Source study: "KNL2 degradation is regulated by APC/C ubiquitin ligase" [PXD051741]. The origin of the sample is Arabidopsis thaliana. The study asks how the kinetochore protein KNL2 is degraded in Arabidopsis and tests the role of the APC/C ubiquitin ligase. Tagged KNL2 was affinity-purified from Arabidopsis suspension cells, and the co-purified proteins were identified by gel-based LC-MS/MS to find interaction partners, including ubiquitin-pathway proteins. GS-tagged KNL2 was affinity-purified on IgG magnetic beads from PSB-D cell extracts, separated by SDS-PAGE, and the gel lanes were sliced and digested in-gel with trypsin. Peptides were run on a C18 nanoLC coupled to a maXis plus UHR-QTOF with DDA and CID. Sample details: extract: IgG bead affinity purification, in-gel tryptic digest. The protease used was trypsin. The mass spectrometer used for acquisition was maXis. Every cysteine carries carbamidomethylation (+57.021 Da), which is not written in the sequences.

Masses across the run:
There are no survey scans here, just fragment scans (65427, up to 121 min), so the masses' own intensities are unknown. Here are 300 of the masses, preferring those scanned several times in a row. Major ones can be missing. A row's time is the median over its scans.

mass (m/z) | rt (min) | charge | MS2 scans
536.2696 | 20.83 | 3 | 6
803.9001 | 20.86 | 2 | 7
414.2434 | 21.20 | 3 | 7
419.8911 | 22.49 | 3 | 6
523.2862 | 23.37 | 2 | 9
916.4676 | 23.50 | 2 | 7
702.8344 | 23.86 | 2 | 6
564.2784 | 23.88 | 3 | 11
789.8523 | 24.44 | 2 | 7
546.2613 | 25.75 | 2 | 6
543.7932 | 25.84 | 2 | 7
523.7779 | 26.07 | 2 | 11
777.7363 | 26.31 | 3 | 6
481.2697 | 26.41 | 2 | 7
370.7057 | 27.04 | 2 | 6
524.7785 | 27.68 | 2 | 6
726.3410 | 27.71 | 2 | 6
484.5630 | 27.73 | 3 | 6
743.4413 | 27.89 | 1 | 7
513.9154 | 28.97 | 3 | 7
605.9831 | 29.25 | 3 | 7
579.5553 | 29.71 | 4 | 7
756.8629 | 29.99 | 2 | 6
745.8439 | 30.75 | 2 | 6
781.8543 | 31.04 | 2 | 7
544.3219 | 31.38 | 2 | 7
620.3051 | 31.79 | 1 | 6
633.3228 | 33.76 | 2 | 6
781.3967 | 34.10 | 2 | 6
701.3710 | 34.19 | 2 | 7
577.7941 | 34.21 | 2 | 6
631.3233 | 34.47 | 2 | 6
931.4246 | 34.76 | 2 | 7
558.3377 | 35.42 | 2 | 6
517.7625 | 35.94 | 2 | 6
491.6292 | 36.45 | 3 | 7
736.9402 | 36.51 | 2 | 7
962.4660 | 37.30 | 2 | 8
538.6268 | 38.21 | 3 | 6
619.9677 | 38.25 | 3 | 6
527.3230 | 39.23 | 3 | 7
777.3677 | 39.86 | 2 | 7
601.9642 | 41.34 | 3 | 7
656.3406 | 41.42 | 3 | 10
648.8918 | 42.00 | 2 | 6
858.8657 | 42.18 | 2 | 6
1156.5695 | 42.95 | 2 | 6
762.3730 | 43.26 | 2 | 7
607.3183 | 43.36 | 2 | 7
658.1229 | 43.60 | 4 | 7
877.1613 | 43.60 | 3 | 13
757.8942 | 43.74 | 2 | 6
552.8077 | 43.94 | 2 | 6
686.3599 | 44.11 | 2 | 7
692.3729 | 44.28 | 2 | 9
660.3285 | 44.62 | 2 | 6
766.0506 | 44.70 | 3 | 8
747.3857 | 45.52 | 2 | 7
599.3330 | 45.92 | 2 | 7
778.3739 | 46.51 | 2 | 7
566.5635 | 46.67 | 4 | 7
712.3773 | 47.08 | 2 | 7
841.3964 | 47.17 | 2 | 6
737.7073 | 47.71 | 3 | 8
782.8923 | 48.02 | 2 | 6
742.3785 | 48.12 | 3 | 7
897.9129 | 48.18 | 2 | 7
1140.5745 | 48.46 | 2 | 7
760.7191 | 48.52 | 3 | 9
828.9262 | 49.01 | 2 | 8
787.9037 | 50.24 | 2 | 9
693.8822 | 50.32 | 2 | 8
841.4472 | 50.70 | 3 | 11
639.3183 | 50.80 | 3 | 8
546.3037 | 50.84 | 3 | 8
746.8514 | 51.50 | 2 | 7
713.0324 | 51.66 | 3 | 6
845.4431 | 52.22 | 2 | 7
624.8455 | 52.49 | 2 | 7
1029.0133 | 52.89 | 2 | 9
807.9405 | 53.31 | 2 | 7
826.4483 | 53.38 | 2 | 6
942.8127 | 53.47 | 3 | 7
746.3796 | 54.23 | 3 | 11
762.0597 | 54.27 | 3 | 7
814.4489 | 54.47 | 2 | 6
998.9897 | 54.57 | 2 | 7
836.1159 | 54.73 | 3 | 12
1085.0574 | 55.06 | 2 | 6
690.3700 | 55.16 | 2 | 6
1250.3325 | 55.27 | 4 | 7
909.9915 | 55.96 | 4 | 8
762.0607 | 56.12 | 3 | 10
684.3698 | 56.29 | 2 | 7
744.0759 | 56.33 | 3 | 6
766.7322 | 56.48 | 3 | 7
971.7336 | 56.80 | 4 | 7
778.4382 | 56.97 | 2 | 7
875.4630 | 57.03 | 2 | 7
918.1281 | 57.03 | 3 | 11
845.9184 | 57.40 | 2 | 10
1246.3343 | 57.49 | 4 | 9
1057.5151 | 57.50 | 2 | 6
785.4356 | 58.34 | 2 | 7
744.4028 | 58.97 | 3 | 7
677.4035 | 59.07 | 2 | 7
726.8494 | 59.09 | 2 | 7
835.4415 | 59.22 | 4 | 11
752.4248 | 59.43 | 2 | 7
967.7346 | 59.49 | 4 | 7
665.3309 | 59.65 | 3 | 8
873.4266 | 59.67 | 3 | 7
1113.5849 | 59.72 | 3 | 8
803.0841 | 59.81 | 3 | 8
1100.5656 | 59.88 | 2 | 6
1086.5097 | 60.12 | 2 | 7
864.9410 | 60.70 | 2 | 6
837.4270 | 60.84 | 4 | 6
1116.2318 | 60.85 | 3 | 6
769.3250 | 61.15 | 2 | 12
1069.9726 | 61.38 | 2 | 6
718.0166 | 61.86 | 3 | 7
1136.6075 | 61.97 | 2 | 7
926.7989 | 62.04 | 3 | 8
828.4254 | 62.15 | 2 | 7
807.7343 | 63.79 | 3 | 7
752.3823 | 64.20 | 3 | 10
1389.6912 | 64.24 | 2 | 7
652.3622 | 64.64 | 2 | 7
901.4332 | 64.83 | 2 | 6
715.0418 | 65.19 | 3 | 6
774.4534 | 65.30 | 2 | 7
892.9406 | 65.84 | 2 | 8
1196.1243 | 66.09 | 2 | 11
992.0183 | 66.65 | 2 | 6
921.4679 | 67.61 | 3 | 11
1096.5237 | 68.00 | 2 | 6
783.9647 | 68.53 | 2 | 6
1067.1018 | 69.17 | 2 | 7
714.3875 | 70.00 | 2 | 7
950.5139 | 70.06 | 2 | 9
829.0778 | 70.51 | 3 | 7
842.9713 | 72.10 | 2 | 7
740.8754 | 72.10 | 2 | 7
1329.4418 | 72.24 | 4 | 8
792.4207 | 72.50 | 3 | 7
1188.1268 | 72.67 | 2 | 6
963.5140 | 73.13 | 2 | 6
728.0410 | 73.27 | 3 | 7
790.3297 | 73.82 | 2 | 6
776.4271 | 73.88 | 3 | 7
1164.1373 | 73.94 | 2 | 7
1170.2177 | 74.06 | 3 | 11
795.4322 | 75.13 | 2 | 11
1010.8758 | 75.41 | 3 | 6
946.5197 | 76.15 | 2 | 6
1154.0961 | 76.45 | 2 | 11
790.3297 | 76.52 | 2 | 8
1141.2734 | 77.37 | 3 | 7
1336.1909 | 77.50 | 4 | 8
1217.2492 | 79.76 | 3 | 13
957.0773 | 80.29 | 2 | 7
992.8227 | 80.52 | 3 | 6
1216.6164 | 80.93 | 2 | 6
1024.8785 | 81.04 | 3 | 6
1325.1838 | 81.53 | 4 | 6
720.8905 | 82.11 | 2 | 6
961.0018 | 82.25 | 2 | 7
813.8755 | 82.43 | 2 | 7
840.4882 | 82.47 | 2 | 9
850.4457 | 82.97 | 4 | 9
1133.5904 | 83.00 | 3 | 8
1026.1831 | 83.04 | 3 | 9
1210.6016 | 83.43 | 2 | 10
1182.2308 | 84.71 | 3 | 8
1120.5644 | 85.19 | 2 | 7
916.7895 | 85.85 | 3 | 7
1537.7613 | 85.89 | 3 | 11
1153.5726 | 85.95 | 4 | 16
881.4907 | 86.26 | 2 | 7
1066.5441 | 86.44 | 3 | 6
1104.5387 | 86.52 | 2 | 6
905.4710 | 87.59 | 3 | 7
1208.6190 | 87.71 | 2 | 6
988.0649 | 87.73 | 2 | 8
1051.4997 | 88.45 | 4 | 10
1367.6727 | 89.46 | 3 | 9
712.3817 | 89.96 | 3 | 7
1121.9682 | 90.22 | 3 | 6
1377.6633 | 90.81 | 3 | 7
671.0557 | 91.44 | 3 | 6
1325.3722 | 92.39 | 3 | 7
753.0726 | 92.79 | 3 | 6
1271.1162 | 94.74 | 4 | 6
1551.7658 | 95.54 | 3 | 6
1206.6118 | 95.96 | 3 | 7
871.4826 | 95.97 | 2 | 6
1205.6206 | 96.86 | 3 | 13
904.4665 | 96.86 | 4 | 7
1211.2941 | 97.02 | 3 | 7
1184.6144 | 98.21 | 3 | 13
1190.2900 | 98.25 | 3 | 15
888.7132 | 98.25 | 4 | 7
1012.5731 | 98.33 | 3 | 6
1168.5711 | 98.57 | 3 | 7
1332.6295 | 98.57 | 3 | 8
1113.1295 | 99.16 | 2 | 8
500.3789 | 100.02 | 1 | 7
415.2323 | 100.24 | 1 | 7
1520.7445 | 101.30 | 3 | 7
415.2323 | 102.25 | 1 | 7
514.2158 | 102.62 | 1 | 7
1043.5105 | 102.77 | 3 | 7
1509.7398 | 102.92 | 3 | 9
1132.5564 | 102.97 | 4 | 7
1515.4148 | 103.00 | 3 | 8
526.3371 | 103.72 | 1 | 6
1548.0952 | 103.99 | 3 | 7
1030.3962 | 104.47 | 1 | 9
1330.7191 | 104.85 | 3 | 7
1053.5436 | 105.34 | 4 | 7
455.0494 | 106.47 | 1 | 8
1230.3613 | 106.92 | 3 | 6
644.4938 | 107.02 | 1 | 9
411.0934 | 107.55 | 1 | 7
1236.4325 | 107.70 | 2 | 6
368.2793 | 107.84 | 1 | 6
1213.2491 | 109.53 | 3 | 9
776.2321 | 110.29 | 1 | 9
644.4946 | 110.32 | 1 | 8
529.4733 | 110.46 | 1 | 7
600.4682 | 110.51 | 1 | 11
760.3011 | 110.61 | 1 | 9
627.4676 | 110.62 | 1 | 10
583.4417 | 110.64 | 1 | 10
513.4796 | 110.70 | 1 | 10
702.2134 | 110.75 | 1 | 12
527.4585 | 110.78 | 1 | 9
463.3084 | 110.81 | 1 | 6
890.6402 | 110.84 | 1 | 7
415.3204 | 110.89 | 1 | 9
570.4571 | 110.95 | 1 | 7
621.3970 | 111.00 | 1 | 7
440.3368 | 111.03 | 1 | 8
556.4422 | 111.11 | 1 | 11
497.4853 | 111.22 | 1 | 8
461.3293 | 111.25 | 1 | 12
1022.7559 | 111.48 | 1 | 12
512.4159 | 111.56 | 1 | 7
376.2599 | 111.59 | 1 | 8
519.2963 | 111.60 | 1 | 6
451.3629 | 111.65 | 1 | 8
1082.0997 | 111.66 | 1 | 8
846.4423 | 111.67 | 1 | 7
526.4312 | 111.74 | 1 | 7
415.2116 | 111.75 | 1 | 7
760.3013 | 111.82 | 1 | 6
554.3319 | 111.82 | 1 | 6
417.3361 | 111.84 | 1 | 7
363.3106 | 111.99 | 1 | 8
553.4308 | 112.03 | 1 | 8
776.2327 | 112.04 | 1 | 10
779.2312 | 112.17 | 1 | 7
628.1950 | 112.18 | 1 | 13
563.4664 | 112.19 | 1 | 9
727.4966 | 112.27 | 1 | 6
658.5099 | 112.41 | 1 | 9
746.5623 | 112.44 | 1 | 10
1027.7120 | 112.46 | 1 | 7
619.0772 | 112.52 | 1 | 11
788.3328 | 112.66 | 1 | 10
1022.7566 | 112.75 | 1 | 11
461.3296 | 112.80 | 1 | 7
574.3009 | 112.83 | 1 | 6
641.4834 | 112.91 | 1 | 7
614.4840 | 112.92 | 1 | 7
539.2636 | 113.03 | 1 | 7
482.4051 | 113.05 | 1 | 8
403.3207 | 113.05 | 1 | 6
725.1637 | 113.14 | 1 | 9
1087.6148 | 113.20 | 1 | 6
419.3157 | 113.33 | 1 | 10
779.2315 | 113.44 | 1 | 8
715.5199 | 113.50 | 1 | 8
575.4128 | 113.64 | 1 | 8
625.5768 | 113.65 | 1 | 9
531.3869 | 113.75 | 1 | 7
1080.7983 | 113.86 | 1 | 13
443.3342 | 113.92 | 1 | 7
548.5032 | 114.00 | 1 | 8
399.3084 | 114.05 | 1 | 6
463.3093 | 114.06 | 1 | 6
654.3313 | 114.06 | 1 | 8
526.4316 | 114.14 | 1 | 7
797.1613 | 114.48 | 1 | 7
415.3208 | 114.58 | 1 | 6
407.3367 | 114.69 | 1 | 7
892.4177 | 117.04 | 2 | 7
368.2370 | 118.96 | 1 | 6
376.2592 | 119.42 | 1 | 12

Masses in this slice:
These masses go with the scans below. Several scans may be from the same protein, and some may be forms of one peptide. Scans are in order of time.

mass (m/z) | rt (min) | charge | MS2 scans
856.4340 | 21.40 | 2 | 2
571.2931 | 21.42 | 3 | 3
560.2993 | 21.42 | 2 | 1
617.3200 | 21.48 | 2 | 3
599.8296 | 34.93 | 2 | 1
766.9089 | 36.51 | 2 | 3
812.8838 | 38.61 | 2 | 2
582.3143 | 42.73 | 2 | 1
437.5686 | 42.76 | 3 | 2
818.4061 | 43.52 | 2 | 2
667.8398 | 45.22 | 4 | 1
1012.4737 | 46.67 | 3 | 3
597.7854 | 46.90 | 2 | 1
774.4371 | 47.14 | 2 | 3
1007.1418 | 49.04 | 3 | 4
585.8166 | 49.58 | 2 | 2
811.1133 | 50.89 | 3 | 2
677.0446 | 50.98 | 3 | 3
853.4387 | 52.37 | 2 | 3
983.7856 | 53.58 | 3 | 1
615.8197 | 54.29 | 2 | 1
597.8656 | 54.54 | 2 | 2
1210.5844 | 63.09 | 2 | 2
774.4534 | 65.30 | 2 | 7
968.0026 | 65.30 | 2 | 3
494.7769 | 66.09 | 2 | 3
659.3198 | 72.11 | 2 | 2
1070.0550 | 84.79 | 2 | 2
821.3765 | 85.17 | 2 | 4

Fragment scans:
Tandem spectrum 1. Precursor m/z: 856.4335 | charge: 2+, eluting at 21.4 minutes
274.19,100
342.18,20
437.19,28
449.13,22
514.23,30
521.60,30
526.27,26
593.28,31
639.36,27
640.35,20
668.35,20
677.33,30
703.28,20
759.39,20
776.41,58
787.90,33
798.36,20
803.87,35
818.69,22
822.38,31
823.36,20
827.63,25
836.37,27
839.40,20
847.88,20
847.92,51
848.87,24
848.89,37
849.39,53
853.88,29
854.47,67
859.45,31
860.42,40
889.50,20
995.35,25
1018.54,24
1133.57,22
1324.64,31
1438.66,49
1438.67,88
Peptide: HGGNINTEIHLHDVR (confidence 99%)
Source protein: DNA replication licensing factor MCM4 (MCM4, Q0WVF5)
Matched peaks: 274.19 = y2 | 1438.67 = b13 | 776.41 = y6 | 847.92 = parent-NH3++ | 787.90 = y14++ | 593.28 = b6 | 639.36 = y5 | 526.27 = y4 | 1018.54 = y8 | 759.39 = y13++ | 342.18 = int NIN | 889.50 = y7 | 823.36 = b8

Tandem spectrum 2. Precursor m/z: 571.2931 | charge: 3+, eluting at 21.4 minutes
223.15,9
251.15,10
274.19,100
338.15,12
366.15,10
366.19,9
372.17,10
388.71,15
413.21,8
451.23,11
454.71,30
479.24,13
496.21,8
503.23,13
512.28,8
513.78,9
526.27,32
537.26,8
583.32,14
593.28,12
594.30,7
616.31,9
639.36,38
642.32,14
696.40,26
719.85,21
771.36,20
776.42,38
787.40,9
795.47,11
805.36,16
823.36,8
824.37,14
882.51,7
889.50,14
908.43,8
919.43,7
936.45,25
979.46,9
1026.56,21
Same neutral mass as scan 1, in a different charge state and at about the same time. The peaks in common include that scan's b6, b8, y2, y4, y5, y6 and y7.
Peptide: HGGNINTEIHLHDVR (confidence 99%)
Source protein: DNA replication licensing factor MCM4 (MCM4, Q0WVF5)
Matched peaks: 274.19 = y2 | 639.36 = y5 | 776.42 = y6 | 526.27 = y4 | 936.45 = b9 | 719.85 = b13++ | 805.36 = b8-H2O | 388.71 = y6++ | 889.50 = y7 | 503.23 = int HLHD | 479.24 = b5 | 593.28 = b6 | 366.15 = b4 | 251.15 = int IH | 223.15 = int IH-CO | 537.26 = b10++ | 823.36 = b8 | 919.43 = b9-NH3
Likely also present: IGSSVIAHEVK (2+), giving 512.28 = y4 | 583.32 = y5 | 696.40 = y6 | 795.47 = y7 | 882.51 = y8 | 1026.56 = y10

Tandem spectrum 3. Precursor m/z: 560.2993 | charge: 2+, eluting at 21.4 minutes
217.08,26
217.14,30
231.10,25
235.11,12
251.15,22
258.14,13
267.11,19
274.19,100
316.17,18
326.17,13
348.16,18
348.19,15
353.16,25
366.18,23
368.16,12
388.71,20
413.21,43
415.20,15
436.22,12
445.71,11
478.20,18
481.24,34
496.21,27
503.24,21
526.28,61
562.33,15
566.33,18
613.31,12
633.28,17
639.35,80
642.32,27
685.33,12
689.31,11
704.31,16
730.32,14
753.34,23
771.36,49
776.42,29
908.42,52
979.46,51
Relative to scan 1, this peptide measures about 592.27 Da lighter. The peaks in common include scan 1's y2, y4, y5 and y6. Shifted by that mass: that scan's b8 to 231.10 (b2 here).
Peptide: TEIHLHDVR (confidence 98%)
Source protein: DNA replication licensing factor MCM4 (MCM4, Q0WVF5)
Matched peaks: 274.19 = y2 | 639.35 = y5 | 526.28 = y4 | 481.24 = b4 | 776.42 = y6 | 231.10 = b2 | 503.24 = int HLHD | 388.71 = y6++ | 326.17 = b3-H2O

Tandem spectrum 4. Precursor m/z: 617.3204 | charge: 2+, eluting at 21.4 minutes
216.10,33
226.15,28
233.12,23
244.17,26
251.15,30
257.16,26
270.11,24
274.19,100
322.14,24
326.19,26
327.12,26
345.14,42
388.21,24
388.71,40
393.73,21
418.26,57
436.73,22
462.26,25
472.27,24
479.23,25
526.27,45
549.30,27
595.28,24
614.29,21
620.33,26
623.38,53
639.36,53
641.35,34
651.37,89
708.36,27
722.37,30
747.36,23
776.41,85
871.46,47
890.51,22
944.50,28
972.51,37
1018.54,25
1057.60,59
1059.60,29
Compared with scan 3, this peptide measures about 114.04 Da heavier. Recurring here: scan 3's y2, y4, y5, y6 and y6++. Moved by the same mass: that scan's b2 to 345.14 (b3 here), b4 to 595.28 (b5 here).
Peptide: NTEIHLHDVR (confidence 99%)
Source protein: DNA replication licensing factor MCM4 (MCM4, Q0WVF5)
Matched peaks: 274.19 = y2 | 776.41 = y6 | 639.36 = y5 | 526.27 = y4 | 345.14 = b3 | 388.71 = y6++ | 216.10 = b2 | 708.36 = b6 | 257.16 = y2-NH3 | 327.12 = b3-H2O | 1018.54 = y8 | 595.28 = b5 | 388.21 = int HLH

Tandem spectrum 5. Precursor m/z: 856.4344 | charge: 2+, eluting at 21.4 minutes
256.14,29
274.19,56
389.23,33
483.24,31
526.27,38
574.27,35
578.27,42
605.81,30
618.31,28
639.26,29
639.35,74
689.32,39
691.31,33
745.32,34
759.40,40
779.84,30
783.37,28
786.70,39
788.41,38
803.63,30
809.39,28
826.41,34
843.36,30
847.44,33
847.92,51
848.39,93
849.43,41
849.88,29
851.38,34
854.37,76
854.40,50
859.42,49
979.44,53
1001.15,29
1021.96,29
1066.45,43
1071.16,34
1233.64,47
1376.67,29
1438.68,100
Same precursor as scan 1 and at about the same time. Recurring here: scan 1's b13, y2, y4, y5 and y13++.
Peptide: HGGNINTEIHLHDVR (confidence 90%)
Source protein: DNA replication licensing factor MCM4 (MCM4, Q0WVF5)
Matched peaks: 1438.68 = b13 | 639.35 = y5 | 274.19 = y2 | 847.92 = parent-NH3++ | 1233.64 = y10 | 759.40 = y13++ | 526.27 = y4 | 847.44 = parent-H2O++

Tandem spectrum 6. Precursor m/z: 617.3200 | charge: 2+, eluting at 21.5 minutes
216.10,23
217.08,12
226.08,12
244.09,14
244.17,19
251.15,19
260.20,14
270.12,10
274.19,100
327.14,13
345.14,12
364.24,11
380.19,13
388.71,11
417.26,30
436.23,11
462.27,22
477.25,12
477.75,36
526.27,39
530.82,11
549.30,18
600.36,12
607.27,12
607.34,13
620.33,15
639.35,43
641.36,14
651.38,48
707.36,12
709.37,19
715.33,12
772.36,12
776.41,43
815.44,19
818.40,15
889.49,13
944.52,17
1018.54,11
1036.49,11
The same precursor as scan 4 and at about the same time. Recurring here: that scan's b2, b3, y2, y4, y5, y6, y6++ and y8.
Peptide: NTEIHLHDVR (confidence 99%)
Source protein: DNA replication licensing factor MCM4 (MCM4, Q0WVF5)
Matched peaks: 274.19 = y2 | 776.41 = y6 | 639.35 = y5 | 526.27 = y4 | 216.10 = b2 | 889.49 = y7 | 380.19 = y6-NH3++ | 345.14 = b3 | 388.71 = y6++ | 1018.54 = y8

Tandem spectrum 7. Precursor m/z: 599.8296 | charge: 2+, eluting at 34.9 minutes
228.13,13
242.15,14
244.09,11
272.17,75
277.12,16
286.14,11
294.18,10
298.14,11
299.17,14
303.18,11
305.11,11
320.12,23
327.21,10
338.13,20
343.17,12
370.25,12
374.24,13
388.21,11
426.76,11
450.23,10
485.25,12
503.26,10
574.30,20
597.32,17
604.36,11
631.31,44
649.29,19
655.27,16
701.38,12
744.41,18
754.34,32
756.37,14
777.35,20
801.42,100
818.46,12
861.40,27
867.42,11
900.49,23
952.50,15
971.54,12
Peptide: GLGAVGLGAAEGAR (confidence 99%)
Source protein: Alcohol dehydrogenase class-P (ADH1, P06525)
Matched peaks: 801.42 = y9 | 631.31 = y7 | 900.49 = y10 | 574.30 = y6 | 744.41 = y8 | 299.17 = b4 | 242.15 = int LGA | 228.13 = b3 | 971.54 = y11 | 485.25 = y5-H2O | 303.18 = y3 | 503.26 = y5 | 327.21 = int VGLG

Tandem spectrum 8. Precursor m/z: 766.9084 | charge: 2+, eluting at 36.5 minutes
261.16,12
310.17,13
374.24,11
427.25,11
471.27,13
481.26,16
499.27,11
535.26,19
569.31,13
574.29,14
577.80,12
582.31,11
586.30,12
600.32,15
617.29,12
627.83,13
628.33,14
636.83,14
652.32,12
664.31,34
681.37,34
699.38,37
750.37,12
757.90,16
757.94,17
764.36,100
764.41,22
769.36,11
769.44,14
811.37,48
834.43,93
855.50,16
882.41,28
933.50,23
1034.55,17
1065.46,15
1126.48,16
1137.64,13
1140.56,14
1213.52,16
Peptide: FITHTVPFSEINK (confidence 99%)
Source protein: Alcohol dehydrogenase class-P (ADH1, P06525)
Matched peaks: 834.43 = y7 | 699.38 = b6 | 681.37 = b6-H2O | 933.50 = y8 | 1034.55 = y9 | 481.26 = b4-H2O | 757.90 = parent-H2O++ | 600.32 = b5 | 636.83 = b11++ | 574.29 = int PFSEI | 628.33 = y11-NH3++ | 627.83 = b11-H2O++ | 471.27 = a4 | 261.16 = b2 | 577.80 = y10-NH3++ | 586.30 = y10++ | 499.27 = b4 | 582.31 = b5-H2O | 374.24 = y3
Likely also present: ESTSDEAFESCLR (2+), giving 535.26 = y4 | 664.31 = y5 | 811.37 = y6 | 882.41 = y7 | 1126.48 = y9 | 1213.52 = y10

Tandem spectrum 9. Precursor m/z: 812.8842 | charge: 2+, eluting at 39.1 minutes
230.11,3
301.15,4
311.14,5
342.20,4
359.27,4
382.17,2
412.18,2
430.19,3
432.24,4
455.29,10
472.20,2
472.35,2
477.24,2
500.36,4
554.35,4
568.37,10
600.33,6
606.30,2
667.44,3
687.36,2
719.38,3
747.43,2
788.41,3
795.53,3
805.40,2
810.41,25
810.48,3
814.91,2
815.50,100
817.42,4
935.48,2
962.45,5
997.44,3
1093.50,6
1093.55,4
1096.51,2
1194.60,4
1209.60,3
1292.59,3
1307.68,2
Peptide: NDSVIVDVCQGQYK (confidence 60%)
Source protein: Ubiquitin carboxyl-terminal hydrolase 9 (UBP9, Q93Y01) (or a close relative), if the peptide is right
Matched peaks: 997.44 = y8 | 1209.60 = y10 | 477.24 = y4-H2O | 1096.51 = y9 | 606.30 = y5-NH3

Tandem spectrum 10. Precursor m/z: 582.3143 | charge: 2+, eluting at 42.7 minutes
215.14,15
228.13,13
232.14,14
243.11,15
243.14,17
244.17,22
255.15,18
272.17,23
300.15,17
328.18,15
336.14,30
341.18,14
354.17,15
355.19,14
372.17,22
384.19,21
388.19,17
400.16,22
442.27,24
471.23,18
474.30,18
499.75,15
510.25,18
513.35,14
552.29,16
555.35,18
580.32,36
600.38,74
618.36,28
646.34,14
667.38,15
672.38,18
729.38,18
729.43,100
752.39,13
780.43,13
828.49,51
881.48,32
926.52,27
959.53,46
Peptide: GFMVESLKPR (confidence 99%)
Source protein: Coatomer subunit gamma (At4g34450, Q0WW26)
Matched peaks: 729.43 = y6 | 600.38 = y5 | 828.49 = y7 | 959.53 = y8 | 336.14 = b3 | 272.17 = y2 | 513.35 = y4

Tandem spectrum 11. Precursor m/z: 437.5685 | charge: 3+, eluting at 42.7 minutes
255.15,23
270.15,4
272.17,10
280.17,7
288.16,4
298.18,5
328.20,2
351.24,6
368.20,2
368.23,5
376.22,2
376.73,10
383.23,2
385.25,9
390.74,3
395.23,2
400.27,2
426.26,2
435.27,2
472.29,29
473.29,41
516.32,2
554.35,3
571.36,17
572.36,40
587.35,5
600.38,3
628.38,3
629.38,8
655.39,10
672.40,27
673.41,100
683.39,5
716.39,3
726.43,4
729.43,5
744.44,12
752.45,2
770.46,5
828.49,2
Against scan 10, this peptide measures about 147.07 Da heavier. Recurring here: scan 10's y2, y5, y6 and y7.
Peptide: FGFMVESLKPR (confidence 90%)
Source protein: Coatomer subunit gamma (At4g34450, Q0WW26)
Matched peaks: 255.15 = y2-NH3 | 272.17 = y2 | 729.43 = y6 | 600.38 = y5 | 400.27 = y3 | 828.49 = y7

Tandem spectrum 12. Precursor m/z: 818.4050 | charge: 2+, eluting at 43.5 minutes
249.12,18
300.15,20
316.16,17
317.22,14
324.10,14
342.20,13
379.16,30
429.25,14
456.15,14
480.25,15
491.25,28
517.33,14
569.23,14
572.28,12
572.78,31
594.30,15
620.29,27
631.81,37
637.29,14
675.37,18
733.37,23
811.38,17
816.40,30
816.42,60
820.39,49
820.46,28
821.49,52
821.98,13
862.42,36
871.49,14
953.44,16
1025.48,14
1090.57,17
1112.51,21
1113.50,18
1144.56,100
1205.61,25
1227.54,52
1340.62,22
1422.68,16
Peptide: ITSEDDGSNSLSILGK (confidence 90%)
Source protein: Ubiquitin carboxyl-terminal hydrolase 9 (UBP9, Q93Y01)
Matched peaks: 1205.61 = y12 | 1090.57 = y11 | 594.30 = y12-H2O++ | 517.33 = y5 | 317.22 = y3

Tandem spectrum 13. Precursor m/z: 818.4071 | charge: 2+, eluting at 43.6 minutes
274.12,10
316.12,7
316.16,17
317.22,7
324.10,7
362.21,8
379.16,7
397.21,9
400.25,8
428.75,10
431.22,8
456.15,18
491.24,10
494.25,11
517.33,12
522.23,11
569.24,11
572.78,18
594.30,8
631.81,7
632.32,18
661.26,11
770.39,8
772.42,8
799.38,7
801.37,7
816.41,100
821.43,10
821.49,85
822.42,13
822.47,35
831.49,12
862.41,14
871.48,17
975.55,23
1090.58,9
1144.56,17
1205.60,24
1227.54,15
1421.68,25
Same precursor as scan 12 and at about the same time. Shared peaks include scan 12's y3, y5, y11 and y12.
Peptide: ITSEDDGSNSLSILGK (confidence 90%)
Source protein: Ubiquitin carboxyl-terminal hydrolase 9 (UBP9, Q93Y01)
Matched peaks: 1421.68 = y14 | 1205.60 = y12 | 975.55 = y10 | 831.49 = y8 | 517.33 = y5 | 661.26 = b6 | 1090.58 = y11 | 594.30 = y12-H2O++ | 317.22 = y3

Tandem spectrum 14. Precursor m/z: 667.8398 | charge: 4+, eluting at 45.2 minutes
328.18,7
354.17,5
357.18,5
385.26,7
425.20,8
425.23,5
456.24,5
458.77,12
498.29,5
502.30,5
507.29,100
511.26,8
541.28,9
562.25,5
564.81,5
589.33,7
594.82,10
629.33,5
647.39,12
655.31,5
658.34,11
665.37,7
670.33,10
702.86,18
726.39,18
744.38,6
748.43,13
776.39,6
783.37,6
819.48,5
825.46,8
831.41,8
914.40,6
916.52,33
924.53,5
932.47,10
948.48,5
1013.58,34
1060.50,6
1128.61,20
Peptide: PIYHFLGTSTFSEYTVVHSGQVAK (confidence 90%)
Source protein: Alcohol dehydrogenase class-P (ADH1, P06525)
Matched peaks: 726.39 = y7 | 702.86 = y13++ | 658.34 = b5 | 594.82 = y11++ | 825.46 = y8 | 511.26 = b4 | 589.33 = y6 | 776.39 = y14++ | 924.53 = y9 | 502.30 = y5 | 456.24 = b8-H2O++

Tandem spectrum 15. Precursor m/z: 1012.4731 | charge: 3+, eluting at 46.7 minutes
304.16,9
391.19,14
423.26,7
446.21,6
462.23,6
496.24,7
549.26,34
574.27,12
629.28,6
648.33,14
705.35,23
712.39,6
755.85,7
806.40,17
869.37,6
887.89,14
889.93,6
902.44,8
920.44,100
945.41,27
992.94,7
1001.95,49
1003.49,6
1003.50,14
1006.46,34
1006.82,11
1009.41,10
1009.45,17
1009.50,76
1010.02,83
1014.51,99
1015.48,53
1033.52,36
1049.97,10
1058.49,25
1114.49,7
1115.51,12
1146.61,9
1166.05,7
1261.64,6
Peptide: VAM[+15.9949]QQSATDHATGTIDMDLINTGVSASER (confidence 98%)
Source protein: DNA replication licensing factor MCM4 (MCM4, Q0WVF5)
Matched peaks: 920.44 = y9 | 1001.95 = b19++ | 1033.52 = y10 | 549.26 = y5 | 1006.46 = parent-H2O+++ | 945.41 = b18++ | 1058.49 = b20++ | 705.35 = y7 | 806.40 = y8 | 391.19 = y3 | 648.33 = y6 | 887.89 = b17++ | 574.27 = b5 | 1115.51 = b21++ | 1049.97 = b20-NH3++ | 1146.61 = y11 | 304.16 = y2 | 902.44 = y9-H2O | 992.94 = b19-H2O++ | 755.85 = b15-H2O++ | 1166.05 = b22++ | 462.23 = y4 | 629.28 = b12++ | 446.21 = b4 | 1261.64 = y12 | 889.93 = y17++

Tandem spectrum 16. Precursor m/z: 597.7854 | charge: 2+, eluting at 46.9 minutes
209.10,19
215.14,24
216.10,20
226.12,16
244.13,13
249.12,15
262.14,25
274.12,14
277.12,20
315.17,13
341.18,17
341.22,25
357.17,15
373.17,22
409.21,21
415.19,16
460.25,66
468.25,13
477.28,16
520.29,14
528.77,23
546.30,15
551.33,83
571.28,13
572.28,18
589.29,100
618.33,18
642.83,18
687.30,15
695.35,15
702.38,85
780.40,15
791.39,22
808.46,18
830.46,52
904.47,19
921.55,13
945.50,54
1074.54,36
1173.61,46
Peptide: AHIWDYFDK (confidence 90%)
Source protein: Ubiquitin carboxyl-terminal hydrolase 9 (UBP9, Q93Y01) (or a close relative)
Matched peaks: 262.14 = y2 | 409.21 = y3 | 209.10 = b2 | 572.28 = y4 | 687.30 = y5 | 244.13 = y2-H2O

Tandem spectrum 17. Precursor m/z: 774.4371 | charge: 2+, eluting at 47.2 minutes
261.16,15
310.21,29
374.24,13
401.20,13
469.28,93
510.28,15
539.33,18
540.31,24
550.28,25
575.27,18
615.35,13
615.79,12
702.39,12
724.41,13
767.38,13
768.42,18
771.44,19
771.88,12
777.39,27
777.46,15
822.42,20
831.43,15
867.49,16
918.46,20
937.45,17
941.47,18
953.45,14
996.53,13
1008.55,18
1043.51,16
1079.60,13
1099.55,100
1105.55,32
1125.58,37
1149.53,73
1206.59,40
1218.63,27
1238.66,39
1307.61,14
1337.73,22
Peptide: PLVIEEVEVAPPQK (confidence 99%)
Source protein: Alcohol dehydrogenase class-P (ADH1, P06525)
Matched peaks: 469.28 = y4 | 1238.66 = y11 | 1125.58 = y10 | 310.21 = b3 | 540.31 = y5 | 1337.73 = y12 | 768.42 = y7 | 1008.55 = b9 | 867.49 = y8 | 1079.60 = b10 | 996.53 = y9

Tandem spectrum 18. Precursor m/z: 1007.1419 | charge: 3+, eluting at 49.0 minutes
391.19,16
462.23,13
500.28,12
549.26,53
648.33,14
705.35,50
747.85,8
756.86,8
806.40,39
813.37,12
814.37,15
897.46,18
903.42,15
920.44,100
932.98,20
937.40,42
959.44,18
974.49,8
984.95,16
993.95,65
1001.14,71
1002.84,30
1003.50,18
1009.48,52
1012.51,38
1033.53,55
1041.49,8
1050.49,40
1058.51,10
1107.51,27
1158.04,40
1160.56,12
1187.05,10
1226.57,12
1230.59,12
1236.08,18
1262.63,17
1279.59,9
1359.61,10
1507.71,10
Relative to scan 15, this peptide measures about 15.99 Da lighter. Shared peaks include that scan's y3, y4, y5, y6, y7, y8, y9 and y10. Shifted by that mass, divided by the ion's charge: scan 15's b18++ to 937.40, b19++ to 993.95, b20++ to 1050.49, b21++ to 1107.51, b22++ to 1158.04.
Peptide: VAMQQSATDHATGTIDMDLINTGVSASER (confidence 90%)
Source protein: DNA replication licensing factor MCM4 (MCM4, Q0WVF5)
Matched peaks: 920.44 = y9 | 1001.14 = parent-H2O+++ | 993.95 = b19++ | 1033.53 = y10 | 549.26 = y5 | 705.35 = y7 | 937.40 = b18++ | 1050.49 = b20++ | 1158.04 = b22++ | 806.40 = y8 | 1107.51 = b21++ | 1236.08 = b24++ | 391.19 = y3 | 984.95 = b19-H2O++ | 814.37 = b16++ | 903.42 = y9-NH3 | 648.33 = y6 | 462.23 = y4 | 1507.71 = y14 | 1279.59 = b25++ | 1041.49 = b20-H2O++ | 756.86 = b15++ | 747.85 = b15-H2O++

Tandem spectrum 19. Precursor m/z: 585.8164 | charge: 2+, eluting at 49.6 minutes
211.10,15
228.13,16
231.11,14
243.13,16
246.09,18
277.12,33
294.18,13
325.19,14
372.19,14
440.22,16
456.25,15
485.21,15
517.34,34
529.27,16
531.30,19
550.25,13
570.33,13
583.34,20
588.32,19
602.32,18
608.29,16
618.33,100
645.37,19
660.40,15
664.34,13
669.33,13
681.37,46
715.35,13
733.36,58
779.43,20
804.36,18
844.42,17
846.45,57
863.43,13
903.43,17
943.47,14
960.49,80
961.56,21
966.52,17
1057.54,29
Peptide: IPNLDSGLWR (confidence 99%)
Source protein: At2g46890/F19D11.17 (Q8RY39)
Matched peaks: 618.33 = y5 | 960.49 = y8 | 733.36 = y6 | 846.45 = y7 | 1057.54 = y9 | 531.30 = y4 | 440.22 = int PNLD | 228.13 = int NL | 529.27 = y9++ | 943.47 = y8-NH3 | 325.19 = b3 | 715.35 = y6-H2O

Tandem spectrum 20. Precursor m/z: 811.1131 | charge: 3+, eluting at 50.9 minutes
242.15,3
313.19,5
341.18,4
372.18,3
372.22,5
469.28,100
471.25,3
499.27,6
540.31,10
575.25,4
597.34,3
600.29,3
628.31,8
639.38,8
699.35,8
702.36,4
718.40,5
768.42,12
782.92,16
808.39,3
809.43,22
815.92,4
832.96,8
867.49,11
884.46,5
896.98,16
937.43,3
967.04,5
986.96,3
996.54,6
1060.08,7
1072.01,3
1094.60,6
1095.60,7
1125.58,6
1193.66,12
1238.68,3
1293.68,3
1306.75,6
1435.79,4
Compared with scan 17, the neutral mass is about 883.46 Da heavier. Shared peaks include scan 17's y4, y5, y7, y8, y9, y10 and y11. Moved by the same mass: that scan's b3 to 1193.66 (b12 here).
Peptide: AAVAWEAGKPLVIEEVEVAPPQK (confidence 99%)
Source protein: Alcohol dehydrogenase class-P (ADH1, P06525)
Matched peaks: 469.28 = y4 | 782.92 = b15++ | 896.98 = b17++ | 768.42 = y7 | 1193.66 = b12 | 867.49 = y8 | 540.31 = y5 | 699.35 = b7 | 628.31 = b6 | 639.38 = y6 | 1060.08 = y19++ | 1095.60 = y20++ | 1094.60 = b11 | 1306.75 = b13 | 499.27 = b5 | 996.54 = y9 | 1125.58 = y10 | 718.40 = b14++ | 884.46 = b9 | 967.04 = y18++ | 313.19 = b4 | 372.22 = y3 | 1435.79 = b14 | 372.18 = int IEE | 597.34 = b12++ | 471.25 = int VIEE | 242.15 = b3 | 1238.68 = y11

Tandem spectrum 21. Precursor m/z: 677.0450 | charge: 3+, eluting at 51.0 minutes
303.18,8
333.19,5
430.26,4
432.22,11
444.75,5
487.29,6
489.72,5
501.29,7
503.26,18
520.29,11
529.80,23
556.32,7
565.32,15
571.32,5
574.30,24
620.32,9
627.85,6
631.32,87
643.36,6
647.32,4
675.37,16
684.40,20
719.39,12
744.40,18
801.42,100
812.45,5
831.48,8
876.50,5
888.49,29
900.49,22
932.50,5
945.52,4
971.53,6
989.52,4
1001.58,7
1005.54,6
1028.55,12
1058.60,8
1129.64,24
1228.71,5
Relative to scan 7, the neutral mass is about 830.47 Da heavier. Recurring here: that scan's y3, y5, y6, y7, y8, y9, y10 and y11. Moved by the same mass: scan 7's b3 to 1058.60 (b11 here), b4 to 1129.64 (b12 here).
Peptide: KGQSVAIFGLGAVGLGAAEGAR (confidence 99%)
Source protein: Alcohol dehydrogenase class-P (ADH1, P06525)
Matched peaks: 801.42 = y9 | 631.32 = y7 | 888.49 = b9 | 1129.64 = b12 | 574.30 = y6 | 529.80 = b11++ | 900.49 = y10 | 684.40 = b7 | 744.40 = y8 | 503.26 = y5 | 565.32 = b12++ | 1028.55 = y12 | 432.22 = y4 | 303.18 = y3 | 831.48 = b8 | 1058.60 = b11 | 501.29 = b10++ | 1001.58 = b10 | 556.32 = b12-H2O++ | 643.36 = b14++ | 971.53 = y11 | 1228.71 = b13 | 444.75 = b9++ | 571.32 = b6
Likely also present: FDVGNVVMVTGGR (2+), giving 620.32 = y6 | 719.39 = y7 | 932.50 = y9 | 989.52 = y10

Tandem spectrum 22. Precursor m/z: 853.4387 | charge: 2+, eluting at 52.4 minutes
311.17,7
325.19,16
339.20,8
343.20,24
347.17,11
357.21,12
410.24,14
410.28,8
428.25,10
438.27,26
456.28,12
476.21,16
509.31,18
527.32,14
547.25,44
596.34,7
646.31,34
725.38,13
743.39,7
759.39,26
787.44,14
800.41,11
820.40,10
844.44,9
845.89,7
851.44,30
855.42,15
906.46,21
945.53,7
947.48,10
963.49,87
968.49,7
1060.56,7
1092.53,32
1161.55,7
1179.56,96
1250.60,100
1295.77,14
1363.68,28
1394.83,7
Peptide: AVATLASEGFLVAEGDR (confidence 99%)
Source protein: DNA replication licensing factor MCM4 (MCM4, Q0WVF5)
Matched peaks: 1250.60 = y12 | 1179.56 = y11 | 963.49 = y9 | 547.25 = y5 | 646.31 = y6 | 1092.53 = y10 | 1363.68 = y13 | 759.39 = y7 | 438.27 = b5-H2O | 343.20 = b4 | 906.46 = y8 | 509.31 = b6-H2O | 476.21 = y4 | 325.19 = b4-H2O | 527.32 = b6 | 725.38 = b8-H2O | 456.28 = b5 | 357.21 = int ATLA | 800.41 = b9 | 347.17 = y3 | 947.48 = b10 | 844.44 = parent-H2O++ | 1060.56 = b11 | 596.34 = b7-H2O | 743.39 = b8 | 1161.55 = y11-H2O

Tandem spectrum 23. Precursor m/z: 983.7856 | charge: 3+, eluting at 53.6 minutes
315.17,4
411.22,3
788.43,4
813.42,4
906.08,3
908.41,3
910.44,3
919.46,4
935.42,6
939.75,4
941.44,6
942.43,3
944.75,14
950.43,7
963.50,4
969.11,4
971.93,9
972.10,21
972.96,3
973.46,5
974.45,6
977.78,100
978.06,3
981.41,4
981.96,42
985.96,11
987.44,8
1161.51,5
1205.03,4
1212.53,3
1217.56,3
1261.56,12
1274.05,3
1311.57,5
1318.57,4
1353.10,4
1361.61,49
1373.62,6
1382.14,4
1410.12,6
Peptide: unassigned

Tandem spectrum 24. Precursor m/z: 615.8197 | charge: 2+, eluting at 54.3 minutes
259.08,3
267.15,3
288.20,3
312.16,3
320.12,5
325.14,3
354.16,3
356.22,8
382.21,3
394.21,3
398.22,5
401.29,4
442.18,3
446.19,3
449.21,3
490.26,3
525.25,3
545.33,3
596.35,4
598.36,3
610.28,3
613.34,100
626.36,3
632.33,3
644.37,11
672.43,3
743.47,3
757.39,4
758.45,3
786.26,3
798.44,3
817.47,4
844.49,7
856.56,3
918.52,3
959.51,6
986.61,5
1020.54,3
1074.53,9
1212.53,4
Peptide: GVDDSLQDILR (confidence 95%)
Source protein: Serine/threonine-protein kinase TOR (TOR, Q9FR53)
Matched peaks: 644.37 = y5 | 1074.53 = y9 | 844.49 = y7 | 959.51 = y8 | 401.29 = y3 | 288.20 = y2 | 626.36 = y5-H2O

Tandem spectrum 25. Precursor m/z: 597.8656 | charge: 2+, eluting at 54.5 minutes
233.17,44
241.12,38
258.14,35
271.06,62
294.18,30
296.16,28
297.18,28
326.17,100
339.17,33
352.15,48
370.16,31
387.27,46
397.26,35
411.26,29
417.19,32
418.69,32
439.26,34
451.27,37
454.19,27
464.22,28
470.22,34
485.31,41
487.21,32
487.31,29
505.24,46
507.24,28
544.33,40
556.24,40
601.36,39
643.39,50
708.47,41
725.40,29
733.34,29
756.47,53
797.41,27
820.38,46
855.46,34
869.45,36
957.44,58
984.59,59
Peptide: LPDILVFHLK (confidence 99%)
Source protein: Ubiquitin carboxyl-terminal hydrolase 9 (UBP9, Q93Y01) (or a close relative)
Matched peaks: 326.17 = b3 | 984.59 = y8 | 756.47 = y6 | 643.39 = y5 | 544.33 = y4 | 397.26 = y3 | 439.26 = b4 | 411.26 = a4

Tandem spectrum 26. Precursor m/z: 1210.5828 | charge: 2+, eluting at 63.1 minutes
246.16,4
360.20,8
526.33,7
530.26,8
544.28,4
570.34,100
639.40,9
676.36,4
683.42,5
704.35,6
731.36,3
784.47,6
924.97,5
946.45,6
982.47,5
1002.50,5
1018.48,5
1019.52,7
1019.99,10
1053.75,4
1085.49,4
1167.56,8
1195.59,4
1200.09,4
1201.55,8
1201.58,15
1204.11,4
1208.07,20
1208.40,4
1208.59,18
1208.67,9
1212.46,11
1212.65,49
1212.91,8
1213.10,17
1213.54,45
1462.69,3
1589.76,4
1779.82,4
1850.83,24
Peptide: AVMDLLGMQTCEGTETIPLNAR (confidence 90%)
Source protein: Coatomer subunit gamma (At4g34450, Q0WW26)
Matched peaks: 570.34 = y5 | 1850.83 = b17 | 1201.58 = parent-H2O++ | 530.26 = b5 | 360.20 = y3 | 784.47 = y7 | 683.42 = y6 | 1002.50 = y18++ | 1589.76 = y14 | 246.16 = y2 | 731.36 = y13++

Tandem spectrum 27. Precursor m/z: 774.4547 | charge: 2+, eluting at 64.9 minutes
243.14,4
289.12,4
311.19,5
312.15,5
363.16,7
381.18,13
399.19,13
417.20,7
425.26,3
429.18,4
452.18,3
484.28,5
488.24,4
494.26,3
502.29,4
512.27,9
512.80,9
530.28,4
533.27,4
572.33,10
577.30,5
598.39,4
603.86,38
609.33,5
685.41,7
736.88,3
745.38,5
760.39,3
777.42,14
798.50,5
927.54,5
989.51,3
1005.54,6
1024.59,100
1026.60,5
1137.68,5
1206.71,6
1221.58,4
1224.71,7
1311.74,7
Peptide: DLIPPSEVVPQLLK (confidence 60%)
Source protein: Vacuolar protein sorting-associated protein 41 homolog (VPS41, P93043), if the peptide is right
Matched peaks: 603.86 = y11++ | 1206.71 = y11 | 598.39 = y5

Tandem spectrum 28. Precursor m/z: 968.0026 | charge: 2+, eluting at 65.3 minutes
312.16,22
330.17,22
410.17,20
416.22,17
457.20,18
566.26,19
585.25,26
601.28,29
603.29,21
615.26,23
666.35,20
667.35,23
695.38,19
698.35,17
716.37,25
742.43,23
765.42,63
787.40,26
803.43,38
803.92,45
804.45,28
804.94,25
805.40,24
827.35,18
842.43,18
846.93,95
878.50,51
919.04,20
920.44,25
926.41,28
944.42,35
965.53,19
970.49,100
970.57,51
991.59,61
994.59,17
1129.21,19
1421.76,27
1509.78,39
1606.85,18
Peptide: ELSPSSDEVIIVTSSLMK (confidence 90%)
Source protein: Coatomer subunit gamma (At4g34450, Q0WW26)
Matched peaks: 846.93 = y16++ | 765.42 = y7 | 991.59 = y9 | 878.50 = y8 | 803.92 = y15++ isotope | 803.43 = y15++ | 944.42 = b9 | 601.28 = b6 | 926.41 = b9-H2O | 1421.76 = y13 | 615.26 = int PSSDEV | 312.16 = b3-H2O | 330.17 = b3 | 666.35 = y6 | 827.35 = b8-H2O

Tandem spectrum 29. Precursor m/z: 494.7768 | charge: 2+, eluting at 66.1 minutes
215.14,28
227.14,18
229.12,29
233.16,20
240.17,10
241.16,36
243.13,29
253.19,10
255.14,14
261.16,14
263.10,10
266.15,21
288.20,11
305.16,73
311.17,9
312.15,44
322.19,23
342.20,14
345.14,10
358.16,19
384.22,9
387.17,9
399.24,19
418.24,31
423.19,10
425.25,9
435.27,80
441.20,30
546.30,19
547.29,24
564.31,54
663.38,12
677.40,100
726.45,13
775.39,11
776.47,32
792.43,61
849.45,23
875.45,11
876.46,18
Peptide: VPEDLFIR (confidence 98%)
Source protein: Berberine bridge enzyme-like 5 (FOX3, Q9FZC6)
Matched peaks: 435.27 = y3 | 792.43 = y6 | 418.24 = y3-NH3 | 441.20 = b4 | 358.16 = int EDL | 663.38 = y5 | 288.20 = y2 | 775.39 = y6-NH3

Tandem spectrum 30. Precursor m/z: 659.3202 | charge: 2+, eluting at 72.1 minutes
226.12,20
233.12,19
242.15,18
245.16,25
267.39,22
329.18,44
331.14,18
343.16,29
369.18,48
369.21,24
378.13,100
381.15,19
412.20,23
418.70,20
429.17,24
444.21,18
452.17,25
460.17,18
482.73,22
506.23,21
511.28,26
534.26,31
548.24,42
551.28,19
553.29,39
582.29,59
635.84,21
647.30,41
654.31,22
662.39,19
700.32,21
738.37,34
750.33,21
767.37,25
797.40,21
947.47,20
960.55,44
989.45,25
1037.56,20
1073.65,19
Peptide: DDFLGVINDPAAA (confidence 90%)
Source protein: DNA-directed RNA polymerase II subunit 7 (NRPB7, P38421)
Matched peaks: 378.13 = b3 | 329.18 = y4 | 548.24 = b5 | 647.30 = b6 | 343.16 = int IND | 989.45 = b9 | 654.31 = y7-NH3 | 444.21 = y5

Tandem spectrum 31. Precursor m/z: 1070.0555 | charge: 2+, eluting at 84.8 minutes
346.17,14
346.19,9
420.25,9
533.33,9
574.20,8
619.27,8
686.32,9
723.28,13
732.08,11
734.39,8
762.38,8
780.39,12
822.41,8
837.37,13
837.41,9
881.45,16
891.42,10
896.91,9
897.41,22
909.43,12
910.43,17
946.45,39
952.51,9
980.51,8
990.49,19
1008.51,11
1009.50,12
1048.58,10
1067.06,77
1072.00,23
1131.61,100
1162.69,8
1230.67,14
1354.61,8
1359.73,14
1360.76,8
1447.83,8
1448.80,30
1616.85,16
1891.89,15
Peptide: DFLFGSLEVPLVNMETSLK (confidence 90%)
Source protein: Coatomer subunit gamma (At4g34450, Q0WW26)
Matched peaks: 1131.61 = y10 | 990.49 = b9-H2O | 1616.85 = y15 | 1230.67 = y11 | 1359.73 = y12 | 909.43 = b8 | 1009.50 = b9 isotope | 780.39 = b7 | 1008.51 = b9 | 891.42 = b8-H2O | 980.51 = a9 | 762.38 = b7-H2O | 822.41 = y7

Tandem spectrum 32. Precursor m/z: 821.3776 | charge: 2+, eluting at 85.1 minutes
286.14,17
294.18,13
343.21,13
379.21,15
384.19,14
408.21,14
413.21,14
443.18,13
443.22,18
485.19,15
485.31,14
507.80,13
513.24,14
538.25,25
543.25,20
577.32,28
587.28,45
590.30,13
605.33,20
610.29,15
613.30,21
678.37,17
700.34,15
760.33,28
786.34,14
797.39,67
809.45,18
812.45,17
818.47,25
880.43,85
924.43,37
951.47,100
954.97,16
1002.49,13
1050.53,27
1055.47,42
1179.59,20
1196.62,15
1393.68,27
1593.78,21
Peptide: [-17.0265]-QITNFMSDIADEFK (confidence 90%)
Source protein: Coatomer subunit gamma (At4g34450, Q0WW26)
Matched peaks: 587.28 = b5 | 1055.47 = y9 | 924.43 = y8 | 538.25 = y4 | 294.18 = y2

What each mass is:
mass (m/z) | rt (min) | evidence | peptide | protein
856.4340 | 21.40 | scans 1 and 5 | HGGNINTEIHLHDVR | MCM4
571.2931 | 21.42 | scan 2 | HGGNINTEIHLHDVR | MCM4
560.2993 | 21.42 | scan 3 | TEIHLHDVR | MCM4
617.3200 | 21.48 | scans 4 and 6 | NTEIHLHDVR | MCM4
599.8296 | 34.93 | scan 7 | GLGAVGLGAAEGAR | ADH1
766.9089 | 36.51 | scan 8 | FITHTVPFSEINK | ADH1
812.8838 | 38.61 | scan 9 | NDSVIVDVCQGQYK (uncertain) | UBP9 (or a close relative), if the peptide is right
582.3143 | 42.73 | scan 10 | GFMVESLKPR | At4g34450
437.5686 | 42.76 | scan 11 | FGFMVESLKPR | At4g34450
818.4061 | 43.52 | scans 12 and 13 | ITSEDDGSNSLSILGK | UBP9
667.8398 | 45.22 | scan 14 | PIYHFLGTSTFSEYTVVHSGQVAK | ADH1
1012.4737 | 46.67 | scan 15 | VAM[+15.9949]QQSATDHATGTIDMDLINTGVSASER | MCM4
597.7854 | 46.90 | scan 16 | AHIWDYFDK | UBP9 (or a close relative)
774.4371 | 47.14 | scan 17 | PLVIEEVEVAPPQK | ADH1
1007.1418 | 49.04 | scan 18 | VAMQQSATDHATGTIDMDLINTGVSASER | MCM4
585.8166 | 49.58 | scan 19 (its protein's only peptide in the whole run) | IPNLDSGLWR | At2g46890/F19D11.17 (Q8RY39) (rests on one peptide)
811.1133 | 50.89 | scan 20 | AAVAWEAGKPLVIEEVEVAPPQK | ADH1
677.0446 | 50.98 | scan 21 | KGQSVAIFGLGAVGLGAAEGAR | ADH1
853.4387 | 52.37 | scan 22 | AVATLASEGFLVAEGDR | MCM4
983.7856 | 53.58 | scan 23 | unknown | -
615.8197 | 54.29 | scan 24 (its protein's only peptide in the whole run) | GVDDSLQDILR | TOR (rests on one peptide)
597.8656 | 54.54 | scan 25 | LPDILVFHLK | UBP9 (or a close relative)
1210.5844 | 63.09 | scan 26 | AVMDLLGMQTCEGTETIPLNAR | At4g34450
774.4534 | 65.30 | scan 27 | DLIPPSEVVPQLLK (uncertain) | VPS41, if the peptide is right
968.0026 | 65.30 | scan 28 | ELSPSSDEVIIVTSSLMK | At4g34450
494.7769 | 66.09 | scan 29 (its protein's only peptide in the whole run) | VPEDLFIR | FOX3 (rests on one peptide)
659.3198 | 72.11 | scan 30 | DDFLGVINDPAAA | NRPB7
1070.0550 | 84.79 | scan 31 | DFLFGSLEVPLVNMETSLK | At4g34450
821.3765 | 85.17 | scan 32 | [-17.0265]-QITNFMSDIADEFK | At4g34450

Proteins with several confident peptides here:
- Scans 1, 2, 3, 4, 5, 6, 15, 18 and 22: 5 peptides of DNA replication licensing factor MCM4 (MCM4, Q0WVF5). These scans cover residues 746-774, 811-825 and 827-843 of its 847 residues.
- Scans 7, 8, 14, 17, 20 and 21: 6 peptides of Alcohol dehydrogenase class-P (ADH1, P06525). These scans cover residues 12-34, 139-162, 194-215 and 348-360 of its 379 residues.
- Scans 10, 11, 26, 28, 31 and 32: 6 peptides of Coatomer subunit gamma (At4g34450, Q0WW26). These scans cover residues 96-113, 368-381, 503-513, 554-572 and 811-832 of its 886 residues.
- Scans 12, 13, 16 and 25: 3 peptides of Ubiquitin carboxyl-terminal hydrolase 9 (UBP9, Q93Y01). These scans cover residues 191-199, 281-296 and 788-797 of its 910 residues. 2 of the peptides could also come from a close relative. Scan 9 may belong here too.